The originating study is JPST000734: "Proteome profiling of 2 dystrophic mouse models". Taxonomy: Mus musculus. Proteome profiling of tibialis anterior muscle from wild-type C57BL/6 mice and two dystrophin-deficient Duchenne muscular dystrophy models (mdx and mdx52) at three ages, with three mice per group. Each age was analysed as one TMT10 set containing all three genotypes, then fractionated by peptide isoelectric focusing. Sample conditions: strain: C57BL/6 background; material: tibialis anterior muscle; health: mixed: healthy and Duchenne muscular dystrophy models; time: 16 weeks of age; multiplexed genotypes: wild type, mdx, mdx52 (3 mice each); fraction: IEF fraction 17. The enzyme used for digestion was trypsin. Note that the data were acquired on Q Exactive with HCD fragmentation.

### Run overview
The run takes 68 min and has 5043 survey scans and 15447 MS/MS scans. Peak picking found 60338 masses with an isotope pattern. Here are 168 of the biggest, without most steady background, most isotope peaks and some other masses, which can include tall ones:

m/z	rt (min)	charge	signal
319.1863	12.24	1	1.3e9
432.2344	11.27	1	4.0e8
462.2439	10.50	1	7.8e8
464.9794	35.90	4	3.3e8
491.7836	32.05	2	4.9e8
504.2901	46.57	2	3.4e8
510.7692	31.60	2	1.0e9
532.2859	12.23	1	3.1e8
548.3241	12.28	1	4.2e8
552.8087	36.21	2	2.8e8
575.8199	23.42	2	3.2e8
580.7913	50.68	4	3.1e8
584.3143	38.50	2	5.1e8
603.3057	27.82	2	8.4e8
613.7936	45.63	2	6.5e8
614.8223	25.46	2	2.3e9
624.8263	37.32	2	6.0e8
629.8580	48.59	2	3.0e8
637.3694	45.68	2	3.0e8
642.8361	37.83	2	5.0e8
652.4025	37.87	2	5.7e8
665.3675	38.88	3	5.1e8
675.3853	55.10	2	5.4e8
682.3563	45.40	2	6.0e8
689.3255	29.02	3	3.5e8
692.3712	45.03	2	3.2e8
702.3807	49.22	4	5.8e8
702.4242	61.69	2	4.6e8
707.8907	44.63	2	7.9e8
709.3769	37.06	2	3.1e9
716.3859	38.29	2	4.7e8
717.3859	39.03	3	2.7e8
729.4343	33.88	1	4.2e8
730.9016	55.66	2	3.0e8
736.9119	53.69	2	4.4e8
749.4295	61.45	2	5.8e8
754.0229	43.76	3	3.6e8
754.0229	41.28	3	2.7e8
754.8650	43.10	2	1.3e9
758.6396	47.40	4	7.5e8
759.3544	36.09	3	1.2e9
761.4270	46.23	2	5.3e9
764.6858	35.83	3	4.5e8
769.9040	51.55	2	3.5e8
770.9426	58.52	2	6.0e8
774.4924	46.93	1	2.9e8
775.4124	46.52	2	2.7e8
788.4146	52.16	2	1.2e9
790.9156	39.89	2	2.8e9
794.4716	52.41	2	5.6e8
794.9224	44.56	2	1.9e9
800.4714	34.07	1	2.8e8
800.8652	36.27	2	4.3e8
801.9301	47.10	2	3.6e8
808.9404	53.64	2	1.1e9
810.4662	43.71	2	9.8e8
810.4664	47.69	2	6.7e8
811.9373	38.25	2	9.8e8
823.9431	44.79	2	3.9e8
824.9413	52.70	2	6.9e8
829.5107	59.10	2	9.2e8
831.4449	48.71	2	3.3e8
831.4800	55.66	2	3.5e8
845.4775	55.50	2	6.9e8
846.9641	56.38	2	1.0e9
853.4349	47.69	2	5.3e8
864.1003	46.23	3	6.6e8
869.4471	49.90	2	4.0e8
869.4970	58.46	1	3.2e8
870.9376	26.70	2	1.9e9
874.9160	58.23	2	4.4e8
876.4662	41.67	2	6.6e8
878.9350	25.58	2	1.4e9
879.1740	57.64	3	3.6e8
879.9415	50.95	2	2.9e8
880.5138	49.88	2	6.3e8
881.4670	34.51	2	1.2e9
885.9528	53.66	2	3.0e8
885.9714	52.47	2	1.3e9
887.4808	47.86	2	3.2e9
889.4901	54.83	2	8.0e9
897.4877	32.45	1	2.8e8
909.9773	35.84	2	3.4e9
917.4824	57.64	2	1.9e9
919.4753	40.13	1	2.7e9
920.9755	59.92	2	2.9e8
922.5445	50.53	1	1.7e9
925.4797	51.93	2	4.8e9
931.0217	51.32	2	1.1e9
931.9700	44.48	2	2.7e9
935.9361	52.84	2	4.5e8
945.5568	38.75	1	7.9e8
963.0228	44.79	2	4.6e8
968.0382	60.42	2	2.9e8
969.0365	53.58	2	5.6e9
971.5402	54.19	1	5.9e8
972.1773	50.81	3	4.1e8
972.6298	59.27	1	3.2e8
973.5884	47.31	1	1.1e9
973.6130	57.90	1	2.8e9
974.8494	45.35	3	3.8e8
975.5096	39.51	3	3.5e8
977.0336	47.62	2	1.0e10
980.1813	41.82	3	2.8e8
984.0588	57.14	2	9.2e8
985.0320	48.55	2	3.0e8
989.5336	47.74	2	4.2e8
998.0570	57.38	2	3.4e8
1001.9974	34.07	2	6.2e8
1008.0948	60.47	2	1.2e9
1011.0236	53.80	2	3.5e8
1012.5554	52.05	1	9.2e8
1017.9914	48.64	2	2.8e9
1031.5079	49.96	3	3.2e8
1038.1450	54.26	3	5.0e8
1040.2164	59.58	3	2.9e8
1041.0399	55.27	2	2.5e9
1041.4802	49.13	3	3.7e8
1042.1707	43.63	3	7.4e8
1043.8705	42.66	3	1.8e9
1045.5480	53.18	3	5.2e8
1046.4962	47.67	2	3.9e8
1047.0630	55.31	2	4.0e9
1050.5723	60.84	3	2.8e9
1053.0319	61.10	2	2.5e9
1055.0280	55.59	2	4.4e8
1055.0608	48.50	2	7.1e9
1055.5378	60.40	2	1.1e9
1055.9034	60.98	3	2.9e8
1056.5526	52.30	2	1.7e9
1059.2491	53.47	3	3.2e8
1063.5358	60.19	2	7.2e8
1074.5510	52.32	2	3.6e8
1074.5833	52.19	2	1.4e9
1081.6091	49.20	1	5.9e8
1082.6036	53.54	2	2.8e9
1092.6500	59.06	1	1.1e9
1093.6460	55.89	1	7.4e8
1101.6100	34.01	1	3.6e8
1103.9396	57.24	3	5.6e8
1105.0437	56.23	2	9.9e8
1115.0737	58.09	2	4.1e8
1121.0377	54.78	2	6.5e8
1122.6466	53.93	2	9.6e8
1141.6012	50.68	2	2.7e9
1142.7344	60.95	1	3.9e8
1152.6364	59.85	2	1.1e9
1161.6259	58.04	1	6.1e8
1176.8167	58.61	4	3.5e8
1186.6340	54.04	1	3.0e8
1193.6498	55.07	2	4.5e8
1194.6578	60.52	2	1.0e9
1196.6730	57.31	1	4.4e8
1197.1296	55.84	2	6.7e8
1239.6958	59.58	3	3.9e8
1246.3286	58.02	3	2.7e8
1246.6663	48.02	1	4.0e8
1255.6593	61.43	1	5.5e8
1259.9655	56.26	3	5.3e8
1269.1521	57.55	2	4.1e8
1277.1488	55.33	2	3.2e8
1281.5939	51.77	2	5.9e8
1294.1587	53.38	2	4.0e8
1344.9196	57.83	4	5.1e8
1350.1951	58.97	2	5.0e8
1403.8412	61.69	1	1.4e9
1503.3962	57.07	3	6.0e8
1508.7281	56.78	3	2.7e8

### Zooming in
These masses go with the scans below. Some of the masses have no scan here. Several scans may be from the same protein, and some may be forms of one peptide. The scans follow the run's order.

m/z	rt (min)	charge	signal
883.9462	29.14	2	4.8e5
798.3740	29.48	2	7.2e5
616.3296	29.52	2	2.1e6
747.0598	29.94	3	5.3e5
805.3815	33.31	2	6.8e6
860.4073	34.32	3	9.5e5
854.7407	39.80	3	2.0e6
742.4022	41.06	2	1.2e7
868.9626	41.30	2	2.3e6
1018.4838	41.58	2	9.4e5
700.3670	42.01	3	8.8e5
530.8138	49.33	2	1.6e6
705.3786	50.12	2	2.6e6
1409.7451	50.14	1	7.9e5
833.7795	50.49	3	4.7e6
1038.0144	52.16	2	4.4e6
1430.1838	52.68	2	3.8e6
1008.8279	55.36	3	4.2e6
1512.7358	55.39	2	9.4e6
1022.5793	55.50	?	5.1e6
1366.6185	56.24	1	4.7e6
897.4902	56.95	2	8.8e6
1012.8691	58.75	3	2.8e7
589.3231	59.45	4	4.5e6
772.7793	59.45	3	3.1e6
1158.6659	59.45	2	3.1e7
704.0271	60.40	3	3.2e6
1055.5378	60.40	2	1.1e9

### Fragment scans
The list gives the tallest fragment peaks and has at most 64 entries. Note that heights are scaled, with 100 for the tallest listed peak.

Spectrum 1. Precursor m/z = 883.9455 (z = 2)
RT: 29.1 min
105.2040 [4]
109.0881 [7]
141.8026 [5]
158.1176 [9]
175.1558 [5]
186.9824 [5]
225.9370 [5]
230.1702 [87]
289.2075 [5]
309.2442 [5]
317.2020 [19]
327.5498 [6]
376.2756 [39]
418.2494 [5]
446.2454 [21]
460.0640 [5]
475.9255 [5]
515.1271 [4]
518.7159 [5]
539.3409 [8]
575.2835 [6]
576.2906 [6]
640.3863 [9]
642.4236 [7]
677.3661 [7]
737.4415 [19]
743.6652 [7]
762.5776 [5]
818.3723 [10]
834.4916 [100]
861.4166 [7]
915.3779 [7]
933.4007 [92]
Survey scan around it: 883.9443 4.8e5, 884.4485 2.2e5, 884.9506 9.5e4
Fragment annotation: 376.28 is y1 +K[TMT6plex], 539.34 is y2 +Y, 640.39 is y3 +T, 737.44 is y4 +P, 834.49 is y5 +P, 317.20 is b1 +[TMT6plex]-S, 446.25 is b2 +E, 575.28 is b3 +E, 818.37 is b5 +EN, 933.40 is b6 +D, 289.21 is a1, 418.25 is a2, 230.17 is intact tag
Assignment: [TMT6plex]-SEEENDPPTYK[TMT6plex]
Confidence in the match: 99%

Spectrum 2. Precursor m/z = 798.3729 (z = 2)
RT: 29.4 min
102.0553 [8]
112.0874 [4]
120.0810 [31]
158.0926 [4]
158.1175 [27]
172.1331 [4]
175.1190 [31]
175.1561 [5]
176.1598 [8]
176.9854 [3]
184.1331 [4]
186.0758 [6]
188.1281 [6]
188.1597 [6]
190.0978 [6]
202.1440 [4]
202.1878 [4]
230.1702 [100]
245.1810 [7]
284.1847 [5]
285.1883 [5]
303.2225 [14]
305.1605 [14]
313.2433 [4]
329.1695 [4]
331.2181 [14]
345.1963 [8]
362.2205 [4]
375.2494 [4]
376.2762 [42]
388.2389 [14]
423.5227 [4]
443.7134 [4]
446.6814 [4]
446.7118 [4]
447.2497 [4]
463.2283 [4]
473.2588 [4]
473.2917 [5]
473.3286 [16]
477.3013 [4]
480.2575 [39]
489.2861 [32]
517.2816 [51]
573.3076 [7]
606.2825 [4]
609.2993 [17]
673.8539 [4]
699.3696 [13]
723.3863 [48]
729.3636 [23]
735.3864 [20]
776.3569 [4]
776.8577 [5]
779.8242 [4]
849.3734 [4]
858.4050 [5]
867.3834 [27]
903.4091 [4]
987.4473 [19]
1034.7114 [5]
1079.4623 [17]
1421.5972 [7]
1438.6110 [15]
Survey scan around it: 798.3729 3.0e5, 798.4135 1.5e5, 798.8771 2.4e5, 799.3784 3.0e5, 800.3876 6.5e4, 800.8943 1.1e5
Fragment annotation: 175.12 is y1 +R, 480.26 is y4 +GTF, 609.30 is y5 +E, 867.38 is y7 +EE, 1079.46 is y9 +PD, 331.22 is b1 +[TMT6plex]-T, 388.24 is b2 +G, 517.28 is b3 +E, 729.36 is b5 +PD, 858.41 is b6 +E, 987.45 is b7 +E, 158.09 is y1-NH3, 305.16 is y2-NH3, 463.23 is y4-NH3, 849.37 is y7-H2O, 303.22 is a1, 489.29 is a3, 102.06 is immonium E, 112.09 is immonium R-NH3, 120.08 is immonium F, 230.17 is intact tag
Assignment: [TMT6plex]-TGEPDEEEGTFR
Confidence in the match: 99%

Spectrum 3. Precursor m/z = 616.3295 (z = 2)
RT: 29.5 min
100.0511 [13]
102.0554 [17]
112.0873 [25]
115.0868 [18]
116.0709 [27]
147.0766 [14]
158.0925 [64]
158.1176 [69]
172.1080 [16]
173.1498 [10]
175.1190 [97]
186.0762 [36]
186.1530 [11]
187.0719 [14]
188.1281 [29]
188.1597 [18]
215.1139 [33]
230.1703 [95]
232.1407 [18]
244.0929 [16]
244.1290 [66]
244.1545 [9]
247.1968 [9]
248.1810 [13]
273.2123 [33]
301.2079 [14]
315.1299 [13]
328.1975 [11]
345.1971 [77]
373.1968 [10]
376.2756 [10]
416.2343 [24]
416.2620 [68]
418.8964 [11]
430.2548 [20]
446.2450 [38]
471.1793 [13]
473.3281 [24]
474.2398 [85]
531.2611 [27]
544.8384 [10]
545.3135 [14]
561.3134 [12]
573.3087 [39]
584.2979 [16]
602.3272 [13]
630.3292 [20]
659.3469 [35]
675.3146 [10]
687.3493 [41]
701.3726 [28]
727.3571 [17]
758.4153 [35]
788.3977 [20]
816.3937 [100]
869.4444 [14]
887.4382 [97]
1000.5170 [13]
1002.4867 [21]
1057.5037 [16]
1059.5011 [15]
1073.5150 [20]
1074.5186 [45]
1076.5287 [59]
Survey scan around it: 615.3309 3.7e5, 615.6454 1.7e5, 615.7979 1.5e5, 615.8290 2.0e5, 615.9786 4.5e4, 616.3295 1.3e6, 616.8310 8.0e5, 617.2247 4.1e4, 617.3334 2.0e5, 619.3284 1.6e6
Fragment annotation: 175.12 is y1 +R, 232.14 is y2 +G, 416.26 is y4 +AL, 602.33 is y6 +GE, 659.35 is y7 +G, 758.42 is y8 +V, 345.20 is b1 +[TMT6plex]-D, 474.24 is b2 +E, 573.31 is b3 +V, 630.33 is b4 +G, 687.35 is b5 +G, 816.39 is b6 +E, 887.44 is b7 +A, 1000.52 is b8 +L, 158.09 is y1-NH3, 215.11 is y2-NH3, 328.20 is y3-NH3, 869.44 is y9-H2O, 446.25 is a2, 788.40 is a6, 187.07 is internal GE, 244.09 is internal GGE, 315.13 is internal GGEA, 102.06 is immonium E, 112.09 is immonium R-NH3, 230.17 is intact tag
Assignment: [TMT6plex]-DEVGGEALGR
Confidence in the match: 99%

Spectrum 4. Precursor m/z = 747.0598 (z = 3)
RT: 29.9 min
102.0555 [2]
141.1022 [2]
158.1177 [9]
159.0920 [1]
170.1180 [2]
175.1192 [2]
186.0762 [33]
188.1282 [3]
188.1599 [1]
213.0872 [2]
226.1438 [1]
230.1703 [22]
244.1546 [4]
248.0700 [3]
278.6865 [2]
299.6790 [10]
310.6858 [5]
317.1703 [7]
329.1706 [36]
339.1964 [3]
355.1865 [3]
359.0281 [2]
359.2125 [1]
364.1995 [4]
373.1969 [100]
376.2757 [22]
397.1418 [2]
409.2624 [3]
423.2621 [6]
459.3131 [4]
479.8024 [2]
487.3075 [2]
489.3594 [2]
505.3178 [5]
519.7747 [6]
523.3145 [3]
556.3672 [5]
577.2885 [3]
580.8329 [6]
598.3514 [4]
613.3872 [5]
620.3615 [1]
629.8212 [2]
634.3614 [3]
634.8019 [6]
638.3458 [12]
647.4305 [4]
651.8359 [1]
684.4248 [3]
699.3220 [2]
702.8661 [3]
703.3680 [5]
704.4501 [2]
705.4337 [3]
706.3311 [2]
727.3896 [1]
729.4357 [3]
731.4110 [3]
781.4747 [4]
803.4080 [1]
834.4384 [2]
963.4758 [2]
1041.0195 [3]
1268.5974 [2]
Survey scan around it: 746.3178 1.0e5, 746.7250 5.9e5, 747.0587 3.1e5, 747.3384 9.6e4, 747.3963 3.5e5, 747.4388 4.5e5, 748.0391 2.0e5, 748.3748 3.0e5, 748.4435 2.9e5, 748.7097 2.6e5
Fragment annotation: 376.28 is y1 +K[TMT6plex], 505.32 is y2 +E, 634.36 is y3 +E, 834.44 is y5 +AE, 963.48 is y6 +E, 359.21 is b1 +[TMT6plex]-E, 423.26 is b3^2 +K[TMT6plex]E, 479.80 is b4^2 +I, 523.31 is b5^2 +S, 580.83 is b6^2 +D, 638.35 is b7^2 +D, 702.87 is b8^2 +E, 487.31 is y2-H2O, 244.15 is y2-H2O^2, 373.20 is y4-H2O^2, 102.06 is immonium E, 230.17 is intact tag, 703.37 is b8^2 iso1
Assignment: [TMT6plex]-EK[TMT6plex]EISDDEAEEEK[TMT6plex] selected as M+1
Confidence in the match: 99%

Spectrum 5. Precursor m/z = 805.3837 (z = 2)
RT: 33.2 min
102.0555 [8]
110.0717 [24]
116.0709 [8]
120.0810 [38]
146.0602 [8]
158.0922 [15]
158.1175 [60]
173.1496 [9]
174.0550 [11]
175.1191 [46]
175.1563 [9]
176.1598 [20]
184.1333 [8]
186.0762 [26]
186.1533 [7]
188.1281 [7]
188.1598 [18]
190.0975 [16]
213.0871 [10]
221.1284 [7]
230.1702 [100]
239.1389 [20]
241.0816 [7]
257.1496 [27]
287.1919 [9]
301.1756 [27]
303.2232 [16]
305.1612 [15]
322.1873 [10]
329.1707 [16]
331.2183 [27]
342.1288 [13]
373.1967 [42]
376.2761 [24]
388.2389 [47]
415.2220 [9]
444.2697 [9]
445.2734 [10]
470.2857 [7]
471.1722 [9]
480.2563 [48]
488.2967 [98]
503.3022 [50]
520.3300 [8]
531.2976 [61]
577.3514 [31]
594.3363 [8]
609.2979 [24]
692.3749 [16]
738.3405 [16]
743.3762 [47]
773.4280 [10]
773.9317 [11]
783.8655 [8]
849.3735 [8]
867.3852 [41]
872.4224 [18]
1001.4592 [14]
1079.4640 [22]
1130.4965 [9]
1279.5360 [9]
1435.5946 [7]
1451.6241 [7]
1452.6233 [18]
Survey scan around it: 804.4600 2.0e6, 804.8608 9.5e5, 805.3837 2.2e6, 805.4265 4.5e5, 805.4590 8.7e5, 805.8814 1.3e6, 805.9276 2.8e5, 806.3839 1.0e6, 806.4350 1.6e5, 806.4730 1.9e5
Against scan 2, this peptide measures about 14.02 Da heavier. Shared peaks include scan 2's b1, b2, y1, y4, y5, y7 and y9. Moved by the same mass: scan 2's b3 to 531.30, b5 to 743.38, b6 to 872.42, b7 to 1001.46.
Fragment annotation: 175.12 is y1 +R, 322.19 is y2 +F, 480.26 is y4 +GT, 609.30 is y5 +E, 738.34 is y6 +E, 867.39 is y7 +E, 1079.46 is y9 +PD, 1279.54 is y11 +GE[Methyl], 331.22 is b1 +[TMT6plex]-T, 388.24 is b2 +G, 531.30 is b3 +E[Methyl], 743.38 is b5 +PD, 872.42 is b6 +E, 1001.46 is b7 +E, 1130.50 is b8 +E, 158.09 is y1-NH3, 305.16 is y2-NH3, 849.37 is y7-H2O, 303.22 is a1, 503.30 is a3, 213.09 is internal PD, 342.13 is internal PDE, 471.17 is internal PDEE, 102.06 is immonium E, 120.08 is immonium F, 230.17 is intact tag
Assignment: [TMT6plex]-TGE[Methyl]PDEEEGTFR
Confidence in the match: 90%

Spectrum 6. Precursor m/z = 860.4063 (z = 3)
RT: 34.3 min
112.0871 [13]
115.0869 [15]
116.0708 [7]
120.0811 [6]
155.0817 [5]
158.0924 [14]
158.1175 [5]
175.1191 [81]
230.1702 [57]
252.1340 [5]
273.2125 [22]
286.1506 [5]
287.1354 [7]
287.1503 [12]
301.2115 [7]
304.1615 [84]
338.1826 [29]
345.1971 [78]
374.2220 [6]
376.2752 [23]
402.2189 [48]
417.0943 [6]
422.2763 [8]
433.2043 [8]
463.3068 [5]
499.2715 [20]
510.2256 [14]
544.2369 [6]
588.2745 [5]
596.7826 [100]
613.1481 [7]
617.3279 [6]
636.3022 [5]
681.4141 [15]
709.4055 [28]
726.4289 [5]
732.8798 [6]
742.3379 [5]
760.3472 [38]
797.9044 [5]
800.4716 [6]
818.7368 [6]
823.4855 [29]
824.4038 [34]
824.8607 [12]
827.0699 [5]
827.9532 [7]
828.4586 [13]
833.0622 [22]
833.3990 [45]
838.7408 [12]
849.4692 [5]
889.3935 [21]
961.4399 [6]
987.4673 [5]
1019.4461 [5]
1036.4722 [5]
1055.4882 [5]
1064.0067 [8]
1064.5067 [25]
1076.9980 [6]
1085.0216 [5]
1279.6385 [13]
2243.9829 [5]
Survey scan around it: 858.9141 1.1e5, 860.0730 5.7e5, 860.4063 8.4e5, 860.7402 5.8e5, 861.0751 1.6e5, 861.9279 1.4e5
Fragment annotation: 175.12 is y1 +R, 304.16 is y2 +E, 433.20 is y3 +E, 760.35 is y6 +PTE, 889.39 is y7 +E, 596.78 is y9^2 +FR, 345.20 is b1 +[TMT6plex]-D, 402.22 is b2 +G, 499.27 is b3 +P, 709.41 is b5 +PL, 158.09 is y1-NH3, 286.15 is y2-H2O, 287.14 is y2-NH3, 544.24 is y4-H2O, 742.34 is y6-H2O, 588.27 is y9-NH3^2, 1064.51 is b17-H2O^2, 374.22 is a2, 681.41 is a5, 838.74 is parent-CH4SO^3, 155.08 is internal GP, 252.13 is internal GPP, 112.09 is immonium R-NH3, 120.08 is immonium F, 230.17 is intact tag
Assignment: [TMT6plex]-DGPPLRGSN[Deamidated]M[Oxidation]DFREPTEEER selected as M+1
Confidence in the match: 80%
Alternatives: [TMT6plex]-DGPPLRGSNM[Oxidation]DFREPTEEER selected as M+2, 10%

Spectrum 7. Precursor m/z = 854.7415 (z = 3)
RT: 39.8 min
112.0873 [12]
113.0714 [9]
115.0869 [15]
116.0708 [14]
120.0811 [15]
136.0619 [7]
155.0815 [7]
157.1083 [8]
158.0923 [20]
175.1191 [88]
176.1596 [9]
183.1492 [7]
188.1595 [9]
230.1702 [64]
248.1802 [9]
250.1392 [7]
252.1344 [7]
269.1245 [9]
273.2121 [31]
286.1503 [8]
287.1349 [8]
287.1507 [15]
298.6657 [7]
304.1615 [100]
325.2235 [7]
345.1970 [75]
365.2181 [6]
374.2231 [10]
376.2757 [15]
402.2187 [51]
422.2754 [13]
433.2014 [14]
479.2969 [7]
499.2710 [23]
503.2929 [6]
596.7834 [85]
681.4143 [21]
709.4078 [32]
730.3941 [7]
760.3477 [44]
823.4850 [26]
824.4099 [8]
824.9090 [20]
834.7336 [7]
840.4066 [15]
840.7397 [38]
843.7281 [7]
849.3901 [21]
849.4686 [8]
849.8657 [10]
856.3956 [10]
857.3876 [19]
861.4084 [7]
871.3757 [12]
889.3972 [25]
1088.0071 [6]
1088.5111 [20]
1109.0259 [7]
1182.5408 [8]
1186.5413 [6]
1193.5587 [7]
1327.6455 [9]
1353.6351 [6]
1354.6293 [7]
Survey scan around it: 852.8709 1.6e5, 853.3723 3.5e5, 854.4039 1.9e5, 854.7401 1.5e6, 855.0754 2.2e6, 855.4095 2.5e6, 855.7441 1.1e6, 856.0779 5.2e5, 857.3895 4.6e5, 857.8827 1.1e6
Fragment annotation: 175.12 is y1 +R, 304.16 is y2 +E, 433.20 is y3 +E, 760.35 is y6 +PTE, 889.40 is y7 +E, 596.78 is y9^2 +FR, 345.20 is b1 +[TMT6plex]-D, 402.22 is b2 +G, 499.27 is b3 +P, 709.41 is b5 +PL, 157.11 is y1-H2O, 158.09 is y1-NH3, 286.15 is y2-H2O, 287.13 is y2-NH3, 871.38 is y7-H2O, 1353.64 is b11-NH3, 374.22 is a2, 681.41 is a5, 155.08 is internal GP, 252.13 is internal GPP, 365.22 is internal GPPL, 112.09 is immonium R-NH3, 120.08 is immonium F, 230.17 is intact tag, 1354.63 is b11-NH3 iso1
Assignment: [TMT6plex]-DGPPLRGSN[Deamidated]MDFREPTEEER
Confidence in the match: 80%
Alternatives: [TMT6plex]-DGPPLRGSNMDFREPTEEER selected as M+1, 10%

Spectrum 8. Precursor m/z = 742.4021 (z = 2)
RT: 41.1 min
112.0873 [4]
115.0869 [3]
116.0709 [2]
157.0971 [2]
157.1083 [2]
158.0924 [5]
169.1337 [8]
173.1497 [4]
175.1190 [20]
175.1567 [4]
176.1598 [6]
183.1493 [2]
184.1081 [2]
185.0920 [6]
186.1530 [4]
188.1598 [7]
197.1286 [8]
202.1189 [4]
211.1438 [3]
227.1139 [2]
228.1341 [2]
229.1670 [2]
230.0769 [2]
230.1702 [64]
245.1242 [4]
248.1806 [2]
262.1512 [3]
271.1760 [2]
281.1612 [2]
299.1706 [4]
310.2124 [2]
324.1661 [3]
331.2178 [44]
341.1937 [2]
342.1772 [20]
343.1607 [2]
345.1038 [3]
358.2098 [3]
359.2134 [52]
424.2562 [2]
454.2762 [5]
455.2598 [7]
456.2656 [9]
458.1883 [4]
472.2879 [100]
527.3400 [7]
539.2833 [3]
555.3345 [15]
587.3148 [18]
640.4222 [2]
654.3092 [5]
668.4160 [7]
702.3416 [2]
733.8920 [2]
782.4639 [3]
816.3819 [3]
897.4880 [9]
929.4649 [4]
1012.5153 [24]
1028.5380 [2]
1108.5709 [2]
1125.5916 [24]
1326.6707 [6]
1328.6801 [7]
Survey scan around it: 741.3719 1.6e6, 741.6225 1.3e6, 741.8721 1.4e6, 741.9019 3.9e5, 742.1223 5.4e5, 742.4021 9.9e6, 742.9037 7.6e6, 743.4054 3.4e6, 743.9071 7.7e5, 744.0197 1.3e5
Fragment annotation: 175.12 is y1 +R, 262.15 is y2 +S, 472.29 is y4 +LP, 587.31 is y5 +D, 702.34 is y6 +D, 816.38 is y7 +N, 929.46 is y8 +L, 1028.54 is y9 +V, 359.21 is b1 +[TMT6plex]-E, 456.27 is b2 +P, 555.33 is b3 +V, 668.42 is b4 +L, 782.46 is b5 +N, 897.49 is b6 +D, 1012.52 is b7 +D, 1125.59 is b8 +L, 157.11 is y1-H2O, 158.09 is y1-NH3, 245.12 is y2-NH3, 341.19 is y3-H2O, 342.18 is y3-NH3, 454.28 is y4-H2O, 455.26 is y4-NH3, 343.16 is y6-NH3^2, 1108.57 is b8-NH3, 331.22 is a1, 527.34 is a3, 640.42 is a4, 733.89 is parent-NH3^2, 157.10 is internal PS-CO, 169.13 is internal PV-CO, 183.15 is internal LP-CO, 185.09 is internal PS, 197.13 is internal PV, 211.14 is internal LP, 228.13 is internal LN, 230.08 is internal ND, 310.21 is internal PVL, 345.10 is internal NDD, 424.26 is internal PVLN, 458.19 is internal LNDD, 539.28 is internal PVLND, 654.31 is internal PVLNDD, 112.09 is immonium R-NH3, 230.17 is intact tag
Assignment: [TMT6plex]-EPVLNDDLPSR
Confidence in the match: 99%

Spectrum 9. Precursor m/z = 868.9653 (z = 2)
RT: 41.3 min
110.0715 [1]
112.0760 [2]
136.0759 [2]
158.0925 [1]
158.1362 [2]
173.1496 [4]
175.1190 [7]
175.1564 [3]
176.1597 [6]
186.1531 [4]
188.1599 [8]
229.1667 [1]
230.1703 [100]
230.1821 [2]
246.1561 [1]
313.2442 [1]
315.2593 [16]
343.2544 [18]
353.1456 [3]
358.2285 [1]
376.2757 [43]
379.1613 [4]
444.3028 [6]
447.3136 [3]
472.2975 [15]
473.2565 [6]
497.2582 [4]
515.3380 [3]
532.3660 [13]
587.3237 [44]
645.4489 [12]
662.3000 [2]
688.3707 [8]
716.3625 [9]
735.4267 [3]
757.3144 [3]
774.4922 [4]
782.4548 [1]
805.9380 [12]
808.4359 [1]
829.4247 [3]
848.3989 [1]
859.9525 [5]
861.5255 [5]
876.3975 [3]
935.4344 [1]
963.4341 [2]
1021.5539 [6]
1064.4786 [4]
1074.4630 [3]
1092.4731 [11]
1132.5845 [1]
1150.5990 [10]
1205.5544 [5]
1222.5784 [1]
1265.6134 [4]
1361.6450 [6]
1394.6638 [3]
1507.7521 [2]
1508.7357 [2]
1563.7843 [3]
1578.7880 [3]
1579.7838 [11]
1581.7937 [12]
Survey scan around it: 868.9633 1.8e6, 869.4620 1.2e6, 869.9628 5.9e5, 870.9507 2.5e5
Fragment annotation: 175.12 is y1 +R, 645.45 is y3 +LK[TMT6plex], 774.49 is y4 +E, 861.53 is y5 +S, 1021.55 is y6 +C[Carbamidomethyl], 1150.60 is y7 +E, 1265.61 is y8 +D, 1394.66 is y9 +E, 343.25 is b1 +[TMT6plex]-L, 472.30 is b2 +E, 587.32 is b3 +D, 716.36 is b4 +E, 876.40 is b5 +C[Carbamidomethyl], 963.43 is b6 +S, 1092.47 is b7 +E, 1205.55 is b8 +L, 158.09 is y1-NH3, 1132.58 is y7-H2O, 1074.46 is b7-H2O, 315.26 is a1, 444.30 is a2, 688.37 is a4, 848.40 is a5, 935.43 is a6, 1064.48 is a7, 859.95 is parent-H2O^2, 230.17 is intact tag
Assignment: [TMT6plex]-LEDEC[Carbamidomethyl]SELK[TMT6plex]R
Confidence in the match: 99%

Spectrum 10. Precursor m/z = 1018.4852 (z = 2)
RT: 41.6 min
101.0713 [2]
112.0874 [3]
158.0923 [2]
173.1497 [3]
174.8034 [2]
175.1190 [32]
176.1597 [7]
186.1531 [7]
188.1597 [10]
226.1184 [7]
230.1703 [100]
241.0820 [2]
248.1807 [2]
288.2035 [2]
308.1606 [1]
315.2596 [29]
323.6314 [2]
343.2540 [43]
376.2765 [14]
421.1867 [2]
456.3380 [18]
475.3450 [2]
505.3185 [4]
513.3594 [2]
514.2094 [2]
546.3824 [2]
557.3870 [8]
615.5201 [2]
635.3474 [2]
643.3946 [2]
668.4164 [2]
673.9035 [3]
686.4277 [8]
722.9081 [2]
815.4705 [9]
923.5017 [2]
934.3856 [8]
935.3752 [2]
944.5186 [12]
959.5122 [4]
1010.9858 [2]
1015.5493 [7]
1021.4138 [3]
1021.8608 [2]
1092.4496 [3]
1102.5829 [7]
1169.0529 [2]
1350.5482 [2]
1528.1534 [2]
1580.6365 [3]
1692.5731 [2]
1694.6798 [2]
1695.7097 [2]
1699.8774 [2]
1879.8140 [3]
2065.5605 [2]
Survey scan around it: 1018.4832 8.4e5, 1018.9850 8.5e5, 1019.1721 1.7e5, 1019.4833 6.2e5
Fragment annotation: 175.12 is y1 +R, 421.19 is y3 +MD, 934.39 is y7, 1021.41 is y8 +S, 1092.45 is y9 +A, 1350.55 is y11 +EE, 1580.64 is y13 +TE, 343.25 is b1 +[TMT6plex]-I, 456.34 is b2 +L, 557.39 is b3 +T, 686.43 is b4 +E, 815.47 is b5 +E, 944.52 is b6 +E, 1015.55 is b7 +A, 1102.58 is b8 +S, 158.09 is y1-NH3, 668.42 is b4-H2O, 315.26 is a1, 226.12 is internal PQ, 514.21 is internal PQC[Carbamidomethyl]Q, 101.07 is immonium Q, 112.09 is immonium R-NH3, 230.17 is intact tag
Assignment: [TMT6plex]-ILTEEEASPQC[Carbamidomethyl]QMDR
Confidence in the match: 99%

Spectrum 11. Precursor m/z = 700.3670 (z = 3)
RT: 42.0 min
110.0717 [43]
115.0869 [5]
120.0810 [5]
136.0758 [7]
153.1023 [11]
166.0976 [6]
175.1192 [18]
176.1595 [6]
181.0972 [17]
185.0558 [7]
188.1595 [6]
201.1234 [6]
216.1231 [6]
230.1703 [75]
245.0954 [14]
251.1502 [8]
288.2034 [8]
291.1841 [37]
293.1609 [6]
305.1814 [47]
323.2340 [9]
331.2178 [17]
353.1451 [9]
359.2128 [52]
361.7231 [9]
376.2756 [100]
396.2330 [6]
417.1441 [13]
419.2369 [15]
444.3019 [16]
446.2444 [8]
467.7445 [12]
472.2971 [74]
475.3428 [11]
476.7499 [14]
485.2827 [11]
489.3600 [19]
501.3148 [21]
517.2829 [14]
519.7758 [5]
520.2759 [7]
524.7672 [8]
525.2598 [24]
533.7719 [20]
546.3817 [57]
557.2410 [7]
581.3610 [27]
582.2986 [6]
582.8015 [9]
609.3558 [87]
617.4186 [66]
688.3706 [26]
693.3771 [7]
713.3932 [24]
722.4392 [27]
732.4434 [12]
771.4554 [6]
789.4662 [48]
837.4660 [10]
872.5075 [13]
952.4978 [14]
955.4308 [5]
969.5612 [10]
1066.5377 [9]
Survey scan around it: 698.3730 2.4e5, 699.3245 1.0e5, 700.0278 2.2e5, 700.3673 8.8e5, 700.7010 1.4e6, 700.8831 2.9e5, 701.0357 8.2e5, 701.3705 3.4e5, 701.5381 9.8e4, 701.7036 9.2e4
Fragment annotation: 376.28 is y1 +K[TMT6plex], 489.36 is y2 +L, 546.38 is y3 +G, 617.42 is y4 +A, 732.44 is y5 +D, 789.47 is y6 +G, 517.28 is y8^2 +PM[Oxidation], 359.21 is b1 +[TMT6plex]-E, 472.30 is b2 +L, 609.36 is b3 +H, 305.18 is b3^2, 722.44 is b4 +L, 361.72 is b4^2, 837.47 is b5 +N[Deamidated], 419.24 is b5^2, 952.50 is b6 +D, 476.75 is b6^2, 1066.54 is b7 +N, 533.77 is b7^2, 582.30 is b8^2 +P, 771.46 is y6-H2O, 872.51 is y7-CH4SO, 969.56 is y8-CH4SO, 485.28 is y8-CH4SO^2, 467.74 is b6-H2O^2, 524.77 is b7-H2O^2, 525.26 is b7-NH3^2, 331.22 is a1, 444.30 is a2, 581.36 is a3, 245.10 is internal PM[Oxidation], 251.15 is internal LH, 417.14 is internal PM[Oxidation]GD, 110.07 is immonium H, 230.17 is intact tag, 582.80 is b8^2 iso1
Assignment: [TMT6plex]-ELHLN[Deamidated]DNPM[Oxidation]GDAGLK[TMT6plex]
Confidence in the match: 95%

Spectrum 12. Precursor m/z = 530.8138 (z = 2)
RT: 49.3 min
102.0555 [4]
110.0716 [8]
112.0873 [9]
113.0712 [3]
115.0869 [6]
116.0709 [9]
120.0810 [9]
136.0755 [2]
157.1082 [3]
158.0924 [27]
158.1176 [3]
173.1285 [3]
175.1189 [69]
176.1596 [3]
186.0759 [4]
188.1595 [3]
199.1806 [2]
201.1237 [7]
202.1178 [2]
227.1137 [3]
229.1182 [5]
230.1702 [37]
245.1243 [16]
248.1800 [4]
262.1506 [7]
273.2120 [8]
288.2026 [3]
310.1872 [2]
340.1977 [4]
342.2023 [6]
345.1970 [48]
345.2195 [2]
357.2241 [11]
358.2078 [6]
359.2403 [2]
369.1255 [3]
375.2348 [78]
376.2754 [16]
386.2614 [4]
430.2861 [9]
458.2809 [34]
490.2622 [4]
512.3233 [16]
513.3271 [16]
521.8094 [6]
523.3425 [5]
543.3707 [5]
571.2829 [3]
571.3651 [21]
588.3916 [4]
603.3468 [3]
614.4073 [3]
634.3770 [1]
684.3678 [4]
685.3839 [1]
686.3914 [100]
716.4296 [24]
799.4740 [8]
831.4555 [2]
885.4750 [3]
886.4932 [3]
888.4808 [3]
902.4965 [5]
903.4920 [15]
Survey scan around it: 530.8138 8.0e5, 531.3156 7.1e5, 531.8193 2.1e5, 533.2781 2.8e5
Fragment annotation: 175.12 is y1 +R, 262.15 is y2 +S, 375.23 is y3 +L, 490.26 is y4 +D, 603.35 is y5 +L, 716.43 is y6 +L, 345.20 is b1 +[TMT6plex]-D, 458.28 is b2 +L, 571.37 is b3 +L, 686.39 is b4 +D, 799.47 is b5 +L, 157.11 is y1-H2O, 158.09 is y1-NH3, 245.12 is y2-NH3, 357.22 is y3-H2O, 358.21 is y3-NH3, 430.29 is a2, 543.37 is a3, 521.81 is parent-H2O^2, 173.13 is internal LS-CO, 201.12 is internal LS, 229.12 is internal LD, 342.20 is internal LLD, 112.09 is immonium R-NH3, 230.17 is intact tag
Assignment: [TMT6plex]-DLLDLSR
Confidence in the match: 99%

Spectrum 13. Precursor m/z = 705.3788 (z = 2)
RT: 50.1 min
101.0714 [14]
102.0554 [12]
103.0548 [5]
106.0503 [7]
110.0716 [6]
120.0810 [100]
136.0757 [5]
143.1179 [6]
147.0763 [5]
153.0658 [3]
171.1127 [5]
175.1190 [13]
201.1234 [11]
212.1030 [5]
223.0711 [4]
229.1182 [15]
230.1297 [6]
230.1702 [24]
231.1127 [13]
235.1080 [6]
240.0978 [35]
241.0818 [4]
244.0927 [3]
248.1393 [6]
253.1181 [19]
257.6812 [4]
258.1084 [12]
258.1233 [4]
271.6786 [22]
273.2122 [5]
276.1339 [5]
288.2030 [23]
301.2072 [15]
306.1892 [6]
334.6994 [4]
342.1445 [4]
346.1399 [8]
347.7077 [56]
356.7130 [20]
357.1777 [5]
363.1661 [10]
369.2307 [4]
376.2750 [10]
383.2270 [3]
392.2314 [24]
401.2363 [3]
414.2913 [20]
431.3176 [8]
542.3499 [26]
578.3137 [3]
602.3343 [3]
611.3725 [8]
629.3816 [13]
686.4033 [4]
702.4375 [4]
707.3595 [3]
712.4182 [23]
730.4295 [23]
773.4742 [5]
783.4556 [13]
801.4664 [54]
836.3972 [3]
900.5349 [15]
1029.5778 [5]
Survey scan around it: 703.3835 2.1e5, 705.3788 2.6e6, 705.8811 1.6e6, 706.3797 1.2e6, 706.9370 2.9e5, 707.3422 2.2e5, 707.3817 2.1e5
Fragment annotation: 106.05 is y1 +S, 253.12 is y2 +F, 301.21 is b1 +[TMT6plex]-A, 414.29 is b2 +L, 542.35 is b3 +Q, 629.38 is b4 +S, 730.43 is b5 +T, 801.47 is b6 +A, 900.53 is b7 +V, 1029.58 is b8 +E, 235.11 is y2-H2O, 363.17 is y3-H2O, 611.37 is b4-H2O, 712.42 is b5-H2O, 783.46 is b6-H2O, 273.21 is a1, 702.44 is a5, 773.47 is a6, 143.12 is internal AV-CO, 171.11 is internal AV, 201.12 is internal VE-CO, 229.12 is internal VE, 240.10 is internal EQ-H2O, 248.14 is internal QF-CO, 258.11 is internal EQ, 276.13 is internal QF, 357.18 is internal VEQ, 101.07 is immonium Q, 102.06 is immonium E, 120.08 is immonium F, 230.17 is intact tag
Assignment: [TMT6plex]-ALQSTAVEQFS
Confidence in the match: 99%

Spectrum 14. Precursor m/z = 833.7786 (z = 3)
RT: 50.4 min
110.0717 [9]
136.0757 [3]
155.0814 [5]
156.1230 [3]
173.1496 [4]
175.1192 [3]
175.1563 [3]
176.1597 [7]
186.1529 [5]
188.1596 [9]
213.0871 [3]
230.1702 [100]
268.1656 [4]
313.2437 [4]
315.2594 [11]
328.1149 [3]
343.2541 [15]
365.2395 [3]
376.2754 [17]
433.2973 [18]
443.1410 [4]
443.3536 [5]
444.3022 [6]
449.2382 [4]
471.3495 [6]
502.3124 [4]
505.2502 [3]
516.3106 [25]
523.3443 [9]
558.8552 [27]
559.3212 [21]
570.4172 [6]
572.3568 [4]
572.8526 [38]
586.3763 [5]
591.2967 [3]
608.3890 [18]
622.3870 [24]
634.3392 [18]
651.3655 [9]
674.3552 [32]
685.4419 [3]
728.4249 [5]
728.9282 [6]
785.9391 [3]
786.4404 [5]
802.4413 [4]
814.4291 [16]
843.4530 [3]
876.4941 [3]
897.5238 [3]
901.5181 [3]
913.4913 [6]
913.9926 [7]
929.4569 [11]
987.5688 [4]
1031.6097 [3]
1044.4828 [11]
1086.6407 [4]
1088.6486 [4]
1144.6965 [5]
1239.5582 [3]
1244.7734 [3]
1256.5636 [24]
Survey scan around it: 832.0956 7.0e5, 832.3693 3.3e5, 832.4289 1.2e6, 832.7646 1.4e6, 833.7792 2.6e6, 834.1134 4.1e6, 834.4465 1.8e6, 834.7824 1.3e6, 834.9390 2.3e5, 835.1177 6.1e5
Fragment annotation: 376.28 is y1 +K[TMT6plex], 433.30 is y2 +G, 651.37 is y3 +W[Dioxidation], 814.43 is y4 +Y, 929.46 is y5 +D, 1044.48 is y6 +D, 1256.56 is y8 +PD, 913.49 is y11^2 +K[TMT6plex]LV, 343.25 is b1 +[TMT6plex]-L, 444.30 is b2 +T, 674.36 is b4 +DD, 1031.61 is b5 +K[TMT6plex], 516.31 is b5^2, 1144.70 is b6 +L, 572.85 is b6^2, 622.39 is b7^2 +V, 728.42 is b9^2 +PD, 785.94 is b10^2 +D, 843.45 is b11^2 +D, 634.34 is y3-NH3, 315.26 is a1, 213.09 is internal PD, 328.11 is internal PDD, 443.14 is internal PDDD, 443.35 is internal K[TMT6plex]L-CO, 471.35 is internal K[TMT6plex]L, 570.42 is internal K[TMT6plex]LV, 586.38 is internal DK[TMT6plex]L, 685.44 is internal DK[TMT6plex]LV, 136.08 is immonium Y, 230.17 is intact tag, 728.93 is b9^2 iso1, 786.44 is b10^2 iso1, 913.99 is y11^2 iso1
Assignment: [TMT6plex]-LTDDK[TMT6plex]LVPDDDYW[Dioxidation]GK[TMT6plex]
Confidence in the match: 90%

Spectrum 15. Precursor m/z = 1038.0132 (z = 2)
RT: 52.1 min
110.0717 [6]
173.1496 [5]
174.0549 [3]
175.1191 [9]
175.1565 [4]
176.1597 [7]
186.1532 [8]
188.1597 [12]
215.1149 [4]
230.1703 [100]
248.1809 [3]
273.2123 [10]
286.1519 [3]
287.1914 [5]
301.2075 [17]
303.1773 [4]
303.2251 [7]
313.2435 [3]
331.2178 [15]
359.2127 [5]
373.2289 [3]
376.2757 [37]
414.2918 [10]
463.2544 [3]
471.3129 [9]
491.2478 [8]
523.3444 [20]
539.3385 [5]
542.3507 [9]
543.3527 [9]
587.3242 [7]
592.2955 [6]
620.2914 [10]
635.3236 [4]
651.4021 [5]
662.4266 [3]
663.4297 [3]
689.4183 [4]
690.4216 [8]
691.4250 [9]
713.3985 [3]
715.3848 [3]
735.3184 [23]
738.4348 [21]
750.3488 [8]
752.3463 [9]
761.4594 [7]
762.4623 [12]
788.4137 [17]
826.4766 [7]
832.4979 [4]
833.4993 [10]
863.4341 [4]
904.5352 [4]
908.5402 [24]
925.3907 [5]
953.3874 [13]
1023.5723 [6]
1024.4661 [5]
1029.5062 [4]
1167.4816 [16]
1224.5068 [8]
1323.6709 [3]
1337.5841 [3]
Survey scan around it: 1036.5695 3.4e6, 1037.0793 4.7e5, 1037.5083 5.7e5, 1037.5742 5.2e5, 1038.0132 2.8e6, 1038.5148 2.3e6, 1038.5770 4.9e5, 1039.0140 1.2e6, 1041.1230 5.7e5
Fragment annotation: 376.28 is y1 +K[TMT6plex], 523.34 is y2 +F, 651.40 is y3 +Q, 738.43 is y4 +S, 908.54 is y6 +GI, 1023.57 is y7 +D, 331.22 is b1 +[TMT6plex]-T, 491.25 is b2 +C[Carbamidomethyl], 620.29 is b3 +E, 735.32 is b4 +D, 953.39 is b5 +W[Dioxidation], 1167.48 is b7 +VD, 1224.51 is b8 +G, 1337.58 is b9 +I, 1323.67 is y9-NH3, 303.23 is a1, 463.25 is a2, 592.30 is a3, 925.39 is a5, 1029.51 is parent-NH3^2, 230.17 is intact tag
Assignment: [TMT6plex]-TC[Carbamidomethyl]EDW[Dioxidation]VDGISQFK[TMT6plex]
Confidence in the match: 90%

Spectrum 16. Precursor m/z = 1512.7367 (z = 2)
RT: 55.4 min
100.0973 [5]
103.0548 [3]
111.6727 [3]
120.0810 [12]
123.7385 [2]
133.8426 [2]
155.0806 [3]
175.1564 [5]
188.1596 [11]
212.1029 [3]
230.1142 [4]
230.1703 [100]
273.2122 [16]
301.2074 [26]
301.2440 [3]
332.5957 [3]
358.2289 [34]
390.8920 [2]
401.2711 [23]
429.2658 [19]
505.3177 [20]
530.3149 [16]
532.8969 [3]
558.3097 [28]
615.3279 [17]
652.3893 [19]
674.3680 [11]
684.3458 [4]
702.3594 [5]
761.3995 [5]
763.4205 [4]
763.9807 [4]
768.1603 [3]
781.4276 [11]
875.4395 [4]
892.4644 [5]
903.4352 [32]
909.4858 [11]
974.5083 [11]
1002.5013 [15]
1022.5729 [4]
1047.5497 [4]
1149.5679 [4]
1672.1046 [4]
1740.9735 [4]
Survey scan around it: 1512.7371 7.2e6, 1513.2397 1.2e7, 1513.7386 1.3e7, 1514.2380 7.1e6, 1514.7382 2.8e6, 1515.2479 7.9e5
Fragment annotation: 505.32 is y2 +K[TMT6plex]E, 652.39 is y3 +F, 781.43 is y4 +E, 909.49 is y5 +Q, 1022.57 is y6 +I, 301.21 is b1 +[TMT6plex]-A, 358.23 is b2 +G, 429.27 is b3 +A, 558.31 is b4 +E, 615.33 is b5 +G, 702.36 is b6 +S, 903.44 is b8 +SN, 1002.50 is b9 +V, 1149.57 is b10 +F, 763.42 is y4-H2O, 892.46 is y5-NH3, 684.35 is b6-H2O, 273.21 is a1, 401.27 is a3, 530.31 is a4, 674.37 is a6, 875.44 is a8, 974.51 is a9, 212.10 is internal QT-H2O, 230.11 is internal QT, 120.08 is immonium F, 230.17 is intact tag
Assignment: [TMT6plex]-AGAEGSSNVFSM[Oxidation]FDQTQIQEFK[TMT6plex]E
Confidence in the match: 99%

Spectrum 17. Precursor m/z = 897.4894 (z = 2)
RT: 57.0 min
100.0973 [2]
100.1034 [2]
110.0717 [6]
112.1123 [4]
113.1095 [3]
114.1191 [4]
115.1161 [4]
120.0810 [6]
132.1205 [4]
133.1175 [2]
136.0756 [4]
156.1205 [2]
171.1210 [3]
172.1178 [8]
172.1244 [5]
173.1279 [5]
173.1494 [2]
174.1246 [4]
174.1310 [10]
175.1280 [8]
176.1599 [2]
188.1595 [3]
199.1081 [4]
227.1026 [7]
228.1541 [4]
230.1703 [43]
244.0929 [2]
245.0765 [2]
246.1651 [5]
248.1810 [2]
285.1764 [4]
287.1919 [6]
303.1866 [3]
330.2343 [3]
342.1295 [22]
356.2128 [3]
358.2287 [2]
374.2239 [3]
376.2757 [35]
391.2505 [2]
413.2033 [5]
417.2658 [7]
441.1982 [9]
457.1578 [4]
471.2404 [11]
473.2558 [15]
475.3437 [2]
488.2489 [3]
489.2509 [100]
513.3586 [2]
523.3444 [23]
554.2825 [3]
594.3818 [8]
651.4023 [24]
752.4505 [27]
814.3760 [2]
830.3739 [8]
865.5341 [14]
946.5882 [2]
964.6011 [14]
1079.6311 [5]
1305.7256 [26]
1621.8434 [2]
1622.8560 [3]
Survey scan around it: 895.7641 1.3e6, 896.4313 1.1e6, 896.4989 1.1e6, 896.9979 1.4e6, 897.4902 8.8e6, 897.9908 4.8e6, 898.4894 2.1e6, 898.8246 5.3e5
Fragment annotation: no ion series assigned
Assignment: none found

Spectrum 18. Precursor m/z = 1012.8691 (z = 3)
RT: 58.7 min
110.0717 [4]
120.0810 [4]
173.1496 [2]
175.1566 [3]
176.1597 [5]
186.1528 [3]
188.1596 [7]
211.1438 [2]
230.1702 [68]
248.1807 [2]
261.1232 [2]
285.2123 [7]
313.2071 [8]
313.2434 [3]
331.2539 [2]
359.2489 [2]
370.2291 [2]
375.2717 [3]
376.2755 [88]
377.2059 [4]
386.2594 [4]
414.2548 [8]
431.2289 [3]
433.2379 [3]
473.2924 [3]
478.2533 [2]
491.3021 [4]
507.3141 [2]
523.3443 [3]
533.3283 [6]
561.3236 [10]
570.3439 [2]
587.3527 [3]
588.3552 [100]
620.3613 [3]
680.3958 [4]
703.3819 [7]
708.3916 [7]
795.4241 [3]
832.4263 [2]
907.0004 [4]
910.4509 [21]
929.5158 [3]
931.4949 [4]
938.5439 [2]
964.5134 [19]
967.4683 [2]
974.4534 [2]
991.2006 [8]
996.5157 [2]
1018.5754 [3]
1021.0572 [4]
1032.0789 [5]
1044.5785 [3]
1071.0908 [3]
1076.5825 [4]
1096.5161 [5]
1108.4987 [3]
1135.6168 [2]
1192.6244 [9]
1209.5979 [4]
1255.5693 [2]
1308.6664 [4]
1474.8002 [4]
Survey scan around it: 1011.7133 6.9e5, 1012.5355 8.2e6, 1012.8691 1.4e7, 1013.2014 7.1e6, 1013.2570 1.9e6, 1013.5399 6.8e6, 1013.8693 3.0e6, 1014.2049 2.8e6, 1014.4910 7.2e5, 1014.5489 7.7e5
Fragment annotation: 376.28 is y1 +K[TMT6plex], 491.30 is y2 +D, 588.36 is y3 +P, 703.38 is y4 +D, 832.43 is y5 +E, 931.49 is y6 +V, 1044.58 is y7 +I, 938.54 is y12^2, 377.21 is b1 +[TMT6plex]-M[Oxidation], 478.25 is b2 +T, 974.45 is b6, 996.52 is b13^2, 359.25 is y1-NH3, 473.29 is y2-H2O, 570.34 is y3-H2O, 414.25 is b2-CH4SO, 561.32 is b3-CH4SO, 708.39 is b4-CH4SO, 795.42 is b5-CH4SO, 910.45 is b6-CH4SO, 967.47 is b7-CH4SO, 1096.52 is b8-CH4SO, 1209.60 is b9-CH4SO, 1308.67 is b10-CH4SO, 991.20 is parent-CH4SO^3, 620.36 is internal FK[TMT6plex]D, 120.08 is immonium F, 230.17 is intact tag
Assignment: [TMT6plex]-M[Oxidation]TFFSDGELVFK[TMT6plex]DIVEDPDK[TMT6plex] selected as M+1
Confidence in the match: 99%

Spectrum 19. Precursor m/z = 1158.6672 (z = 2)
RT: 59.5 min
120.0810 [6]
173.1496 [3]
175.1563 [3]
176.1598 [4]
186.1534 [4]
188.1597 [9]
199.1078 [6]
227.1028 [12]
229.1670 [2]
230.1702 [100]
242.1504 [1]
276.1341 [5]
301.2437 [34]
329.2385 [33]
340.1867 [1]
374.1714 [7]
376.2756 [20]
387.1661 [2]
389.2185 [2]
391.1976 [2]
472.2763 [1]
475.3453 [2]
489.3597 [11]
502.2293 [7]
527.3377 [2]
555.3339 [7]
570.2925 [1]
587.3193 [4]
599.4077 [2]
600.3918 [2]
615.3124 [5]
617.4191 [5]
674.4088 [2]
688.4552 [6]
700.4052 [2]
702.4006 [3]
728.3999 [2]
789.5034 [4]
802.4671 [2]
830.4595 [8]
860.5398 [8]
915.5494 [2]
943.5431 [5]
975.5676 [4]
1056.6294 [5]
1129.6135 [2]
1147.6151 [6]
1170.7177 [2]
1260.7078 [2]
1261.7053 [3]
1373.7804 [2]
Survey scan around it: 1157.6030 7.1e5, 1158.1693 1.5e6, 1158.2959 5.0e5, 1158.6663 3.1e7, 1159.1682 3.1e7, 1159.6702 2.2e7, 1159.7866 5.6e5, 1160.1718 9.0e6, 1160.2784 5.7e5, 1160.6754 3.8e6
Fragment annotation: 376.28 is y1 +K[TMT6plex], 489.36 is y2 +L, 617.42 is y3 +Q, 688.46 is y4 +A, 789.50 is y5 +T, 860.54 is y6 +A, 975.57 is y7 +D, 1147.62 is y9 +GD, 1260.71 is y10 +I, 1373.78 is y11 +L, 329.24 is b1 +[TMT6plex]-V, 555.33 is b3 +PE, 702.40 is b4 +F, 830.46 is b5 +Q, 943.54 is b6 +L, 1056.63 is b7 +L, 599.41 is y3-H2O, 600.39 is y3-NH3, 1129.61 is y9-H2O, 301.24 is a1, 527.34 is a3, 674.41 is a4, 802.47 is a5, 915.55 is a6, 199.11 is internal PE-CO, 227.10 is internal PE, 242.15 is internal QL, 276.13 is internal FQ, 374.17 is internal PEF, 389.22 is internal FQL, 502.23 is internal PEFQ, 615.31 is internal PEFQL, 728.40 is internal PEFQLL, 120.08 is immonium F, 230.17 is intact tag, 1261.71 is y10 iso1
Assignment: [TMT6plex]-VPEFQLLIGDDATAQLK[TMT6plex]
Confidence in the match: 99%

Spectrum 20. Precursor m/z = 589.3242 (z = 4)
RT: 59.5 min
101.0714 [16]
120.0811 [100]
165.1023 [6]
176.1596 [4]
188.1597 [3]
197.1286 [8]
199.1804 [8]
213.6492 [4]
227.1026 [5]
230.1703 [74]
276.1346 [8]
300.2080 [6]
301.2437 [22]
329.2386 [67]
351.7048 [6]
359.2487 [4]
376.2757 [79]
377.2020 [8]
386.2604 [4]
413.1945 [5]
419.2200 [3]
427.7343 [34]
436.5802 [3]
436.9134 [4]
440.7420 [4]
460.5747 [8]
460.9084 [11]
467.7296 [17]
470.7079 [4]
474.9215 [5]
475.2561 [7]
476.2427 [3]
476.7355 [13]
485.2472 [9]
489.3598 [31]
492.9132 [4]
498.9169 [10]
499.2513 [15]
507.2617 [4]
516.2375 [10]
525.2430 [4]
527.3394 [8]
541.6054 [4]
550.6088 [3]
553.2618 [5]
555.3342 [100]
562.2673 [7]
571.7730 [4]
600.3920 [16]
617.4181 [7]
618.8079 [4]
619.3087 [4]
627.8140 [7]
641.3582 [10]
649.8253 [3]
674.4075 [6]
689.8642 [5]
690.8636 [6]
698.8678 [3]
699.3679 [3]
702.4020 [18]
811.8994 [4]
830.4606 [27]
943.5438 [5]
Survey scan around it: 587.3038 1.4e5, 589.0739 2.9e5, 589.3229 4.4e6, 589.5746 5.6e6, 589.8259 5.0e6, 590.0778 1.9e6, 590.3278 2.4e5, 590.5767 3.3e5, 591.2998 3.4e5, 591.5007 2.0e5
Against scan 19, the neutral mass is about 37.95 Da heavier. The peaks in common include scan 19's b1, b3, b4, b5, b6, y1, y2 and y3.
Fragment annotation: 376.28 is y1 +K[TMT6plex], 489.36 is y2 +L, 617.42 is y3 +Q, 507.26 is y7^2, 649.83 is y10^2 +IGD, 329.24 is b1 +[TMT6plex]-V, 555.33 is b3 +PE, 702.40 is b4 +F, 830.46 is b5 +Q, 943.54 is b6 +L, 359.25 is y1-NH3, 600.39 is y3-NH3, 301.24 is a1, 527.34 is a3, 674.41 is a4, 227.10 is internal PE, 276.13 is internal FQ, 101.07 is immonium Q, 120.08 is immonium F, 230.17 is intact tag
Assignment: [TMT6plex]-VPEFQLLIGDDATAQLK[TMT6plex] with a potassium ion in place of a proton (+37.956 Da); the site is not settled
Confidence in the match: 90%

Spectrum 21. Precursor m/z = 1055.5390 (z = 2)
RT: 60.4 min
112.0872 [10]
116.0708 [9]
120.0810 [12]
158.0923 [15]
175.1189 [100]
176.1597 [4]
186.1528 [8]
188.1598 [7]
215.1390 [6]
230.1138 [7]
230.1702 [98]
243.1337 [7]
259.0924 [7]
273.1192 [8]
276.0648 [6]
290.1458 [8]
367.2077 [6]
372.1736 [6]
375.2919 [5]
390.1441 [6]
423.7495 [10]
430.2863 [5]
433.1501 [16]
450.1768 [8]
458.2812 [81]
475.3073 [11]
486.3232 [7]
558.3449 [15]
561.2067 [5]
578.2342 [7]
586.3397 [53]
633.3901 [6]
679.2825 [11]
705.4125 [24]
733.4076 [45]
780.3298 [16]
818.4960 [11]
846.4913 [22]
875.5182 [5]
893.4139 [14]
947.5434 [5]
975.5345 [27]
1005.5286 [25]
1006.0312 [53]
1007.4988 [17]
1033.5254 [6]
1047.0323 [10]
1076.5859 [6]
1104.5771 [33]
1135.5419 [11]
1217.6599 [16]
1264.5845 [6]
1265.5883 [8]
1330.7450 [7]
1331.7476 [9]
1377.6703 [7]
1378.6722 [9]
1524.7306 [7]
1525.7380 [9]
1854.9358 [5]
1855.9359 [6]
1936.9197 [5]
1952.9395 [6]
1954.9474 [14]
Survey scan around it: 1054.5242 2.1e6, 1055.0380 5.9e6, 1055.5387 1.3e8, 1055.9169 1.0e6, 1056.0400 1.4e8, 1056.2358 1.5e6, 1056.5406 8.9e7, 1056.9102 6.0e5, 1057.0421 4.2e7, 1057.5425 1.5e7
Fragment annotation: 175.12 is y1 +R, 290.15 is y2 +D, 450.18 is y3 +C[Carbamidomethyl], 578.23 is y4 +Q, 679.28 is y5 +T, 780.33 is y6 +T, 893.41 is y7 +L, 1135.54 is y9 +EL, 1264.58 is y10 +E, 1377.67 is y11 +L, 1524.73 is y12 +F, 458.28 is b1 +[TMT6plex]-K[Succinyl], 586.34 is b2 +Q, 733.41 is b3 +F, 846.49 is b4 +L, 975.53 is b5 +E, 1104.58 is b6 +E, 1217.66 is b7 +L, 1330.75 is b8 +L, 158.09 is y1-NH3, 273.12 is y2-NH3, 433.15 is y3-NH3, 561.21 is y4-NH3, 430.29 is a1, 558.34 is a2, 705.41 is a3, 818.50 is a4, 947.54 is a5, 1076.59 is a6, 1047.03 is parent-NH3^2, 215.14 is internal LT, 230.11 is internal TQ, 243.13 is internal LE, 259.09 is internal EE, 276.06 is internal C[Carbamidomethyl]D, 372.17 is internal LEE, 390.14 is internal TQC[Carbamidomethyl], 112.09 is immonium R-NH3, 120.08 is immonium F, 230.17 is intact tag, 1265.59 is y10 iso1, 1331.75 is b8 iso1, 1378.67 is y11 iso1, 1525.74 is y12 iso1
Assignment: [TMT6plex]-K[Succinyl]QFLEELLTTQC[Carbamidomethyl]DR
Confidence in the match: 90%

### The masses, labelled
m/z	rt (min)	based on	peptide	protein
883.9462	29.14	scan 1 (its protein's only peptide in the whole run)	[TMT6plex]-SEEENDPPTYK[TMT6plex]	Hdlbp (rests on one peptide)
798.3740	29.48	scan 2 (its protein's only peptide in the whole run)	[TMT6plex]-TGEPDEEEGTFR	Fxyd1 (rests on one peptide)
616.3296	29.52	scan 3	[TMT6plex]-DEVGGEALGR	Hbb-b1 (or a close relative)
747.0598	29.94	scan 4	[TMT6plex]-EK[TMT6plex]EISDDEAEEEK[TMT6plex] selected as M+1	Hsp90ab1
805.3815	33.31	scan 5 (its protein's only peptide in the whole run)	[TMT6plex]-TGE[Methyl]PDEEEGTFR	Fxyd1 (rests on one peptide)
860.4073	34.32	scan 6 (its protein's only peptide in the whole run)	[TMT6plex]-DGPPLRGSN[Deamidated]M[Oxidation]DFREPTEEER selected as M+1 (uncertain)	Eif4h (rests on one peptide)
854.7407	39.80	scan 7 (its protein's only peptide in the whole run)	[TMT6plex]-DGPPLRGSN[Deamidated]MDFREPTEEER (uncertain)	Eif4h (rests on one peptide)
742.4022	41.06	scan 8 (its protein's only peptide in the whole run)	[TMT6plex]-EPVLNDDLPSR	Fmo2 (rests on one peptide)
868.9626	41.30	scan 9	[TMT6plex]-LEDEC[Carbamidomethyl]SELK[TMT6plex]R	Myh7
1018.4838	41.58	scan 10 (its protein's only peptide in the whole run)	[TMT6plex]-ILTEEEASPQC[Carbamidomethyl]QMDR	Nckipsd (rests on one peptide)
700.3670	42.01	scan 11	[TMT6plex]-ELHLN[Deamidated]DNPM[Oxidation]GDAGLK[TMT6plex]	Rnh1
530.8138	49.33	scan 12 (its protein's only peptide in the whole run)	[TMT6plex]-DLLDLSR	Kmt2d (rests on one peptide)
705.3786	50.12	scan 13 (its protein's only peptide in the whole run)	[TMT6plex]-ALQSTAVEQFS	Coq8a (rests on one peptide)
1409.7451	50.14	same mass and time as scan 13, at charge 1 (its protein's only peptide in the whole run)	[TMT6plex]-ALQSTAVEQFS	Coq8a (rests on one peptide)
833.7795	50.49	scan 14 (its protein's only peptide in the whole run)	[TMT6plex]-LTDDK[TMT6plex]LVPDDDYW[Dioxidation]GK[TMT6plex]	Svil (rests on one peptide)
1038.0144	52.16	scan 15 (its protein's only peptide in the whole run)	[TMT6plex]-TC[Carbamidomethyl]EDW[Dioxidation]VDGISQFK[TMT6plex]	Bphl (rests on one peptide)
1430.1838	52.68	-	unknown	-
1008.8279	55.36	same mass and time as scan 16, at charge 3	[TMT6plex]-AGAEGSSNVFSM[Oxidation]FDQTQIQEFK[TMT6plex]E	Myl11
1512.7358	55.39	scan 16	[TMT6plex]-AGAEGSSNVFSM[Oxidation]FDQTQIQEFK[TMT6plex]E	Myl11
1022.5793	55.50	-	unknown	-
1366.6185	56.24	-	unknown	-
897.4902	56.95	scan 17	unknown	-
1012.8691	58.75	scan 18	[TMT6plex]-M[Oxidation]TFFSDGELVFK[TMT6plex]DIVEDPDK[TMT6plex] selected as M+1	Srl
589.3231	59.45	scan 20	[TMT6plex]-VPEFQLLIGDDATAQLK[TMT6plex], carrying a potassium ion in place of a proton (+37.956 Da) at an undetermined site	Mpi
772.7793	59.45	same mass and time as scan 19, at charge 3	[TMT6plex]-VPEFQLLIGDDATAQLK[TMT6plex]	Mpi
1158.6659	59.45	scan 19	[TMT6plex]-VPEFQLLIGDDATAQLK[TMT6plex]	Mpi
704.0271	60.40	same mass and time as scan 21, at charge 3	[TMT6plex]-K[Succinyl]QFLEELLTTQC[Carbamidomethyl]DR	Myl11
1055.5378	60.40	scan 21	[TMT6plex]-K[Succinyl]QFLEELLTTQC[Carbamidomethyl]DR	Myl11

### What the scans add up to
- Scans 16 and 21: 2 peptides of Myosin regulatory light chain 11 (Myl11, P97457). These scans cover residues 10-32 and 117-130 of its 169 residues.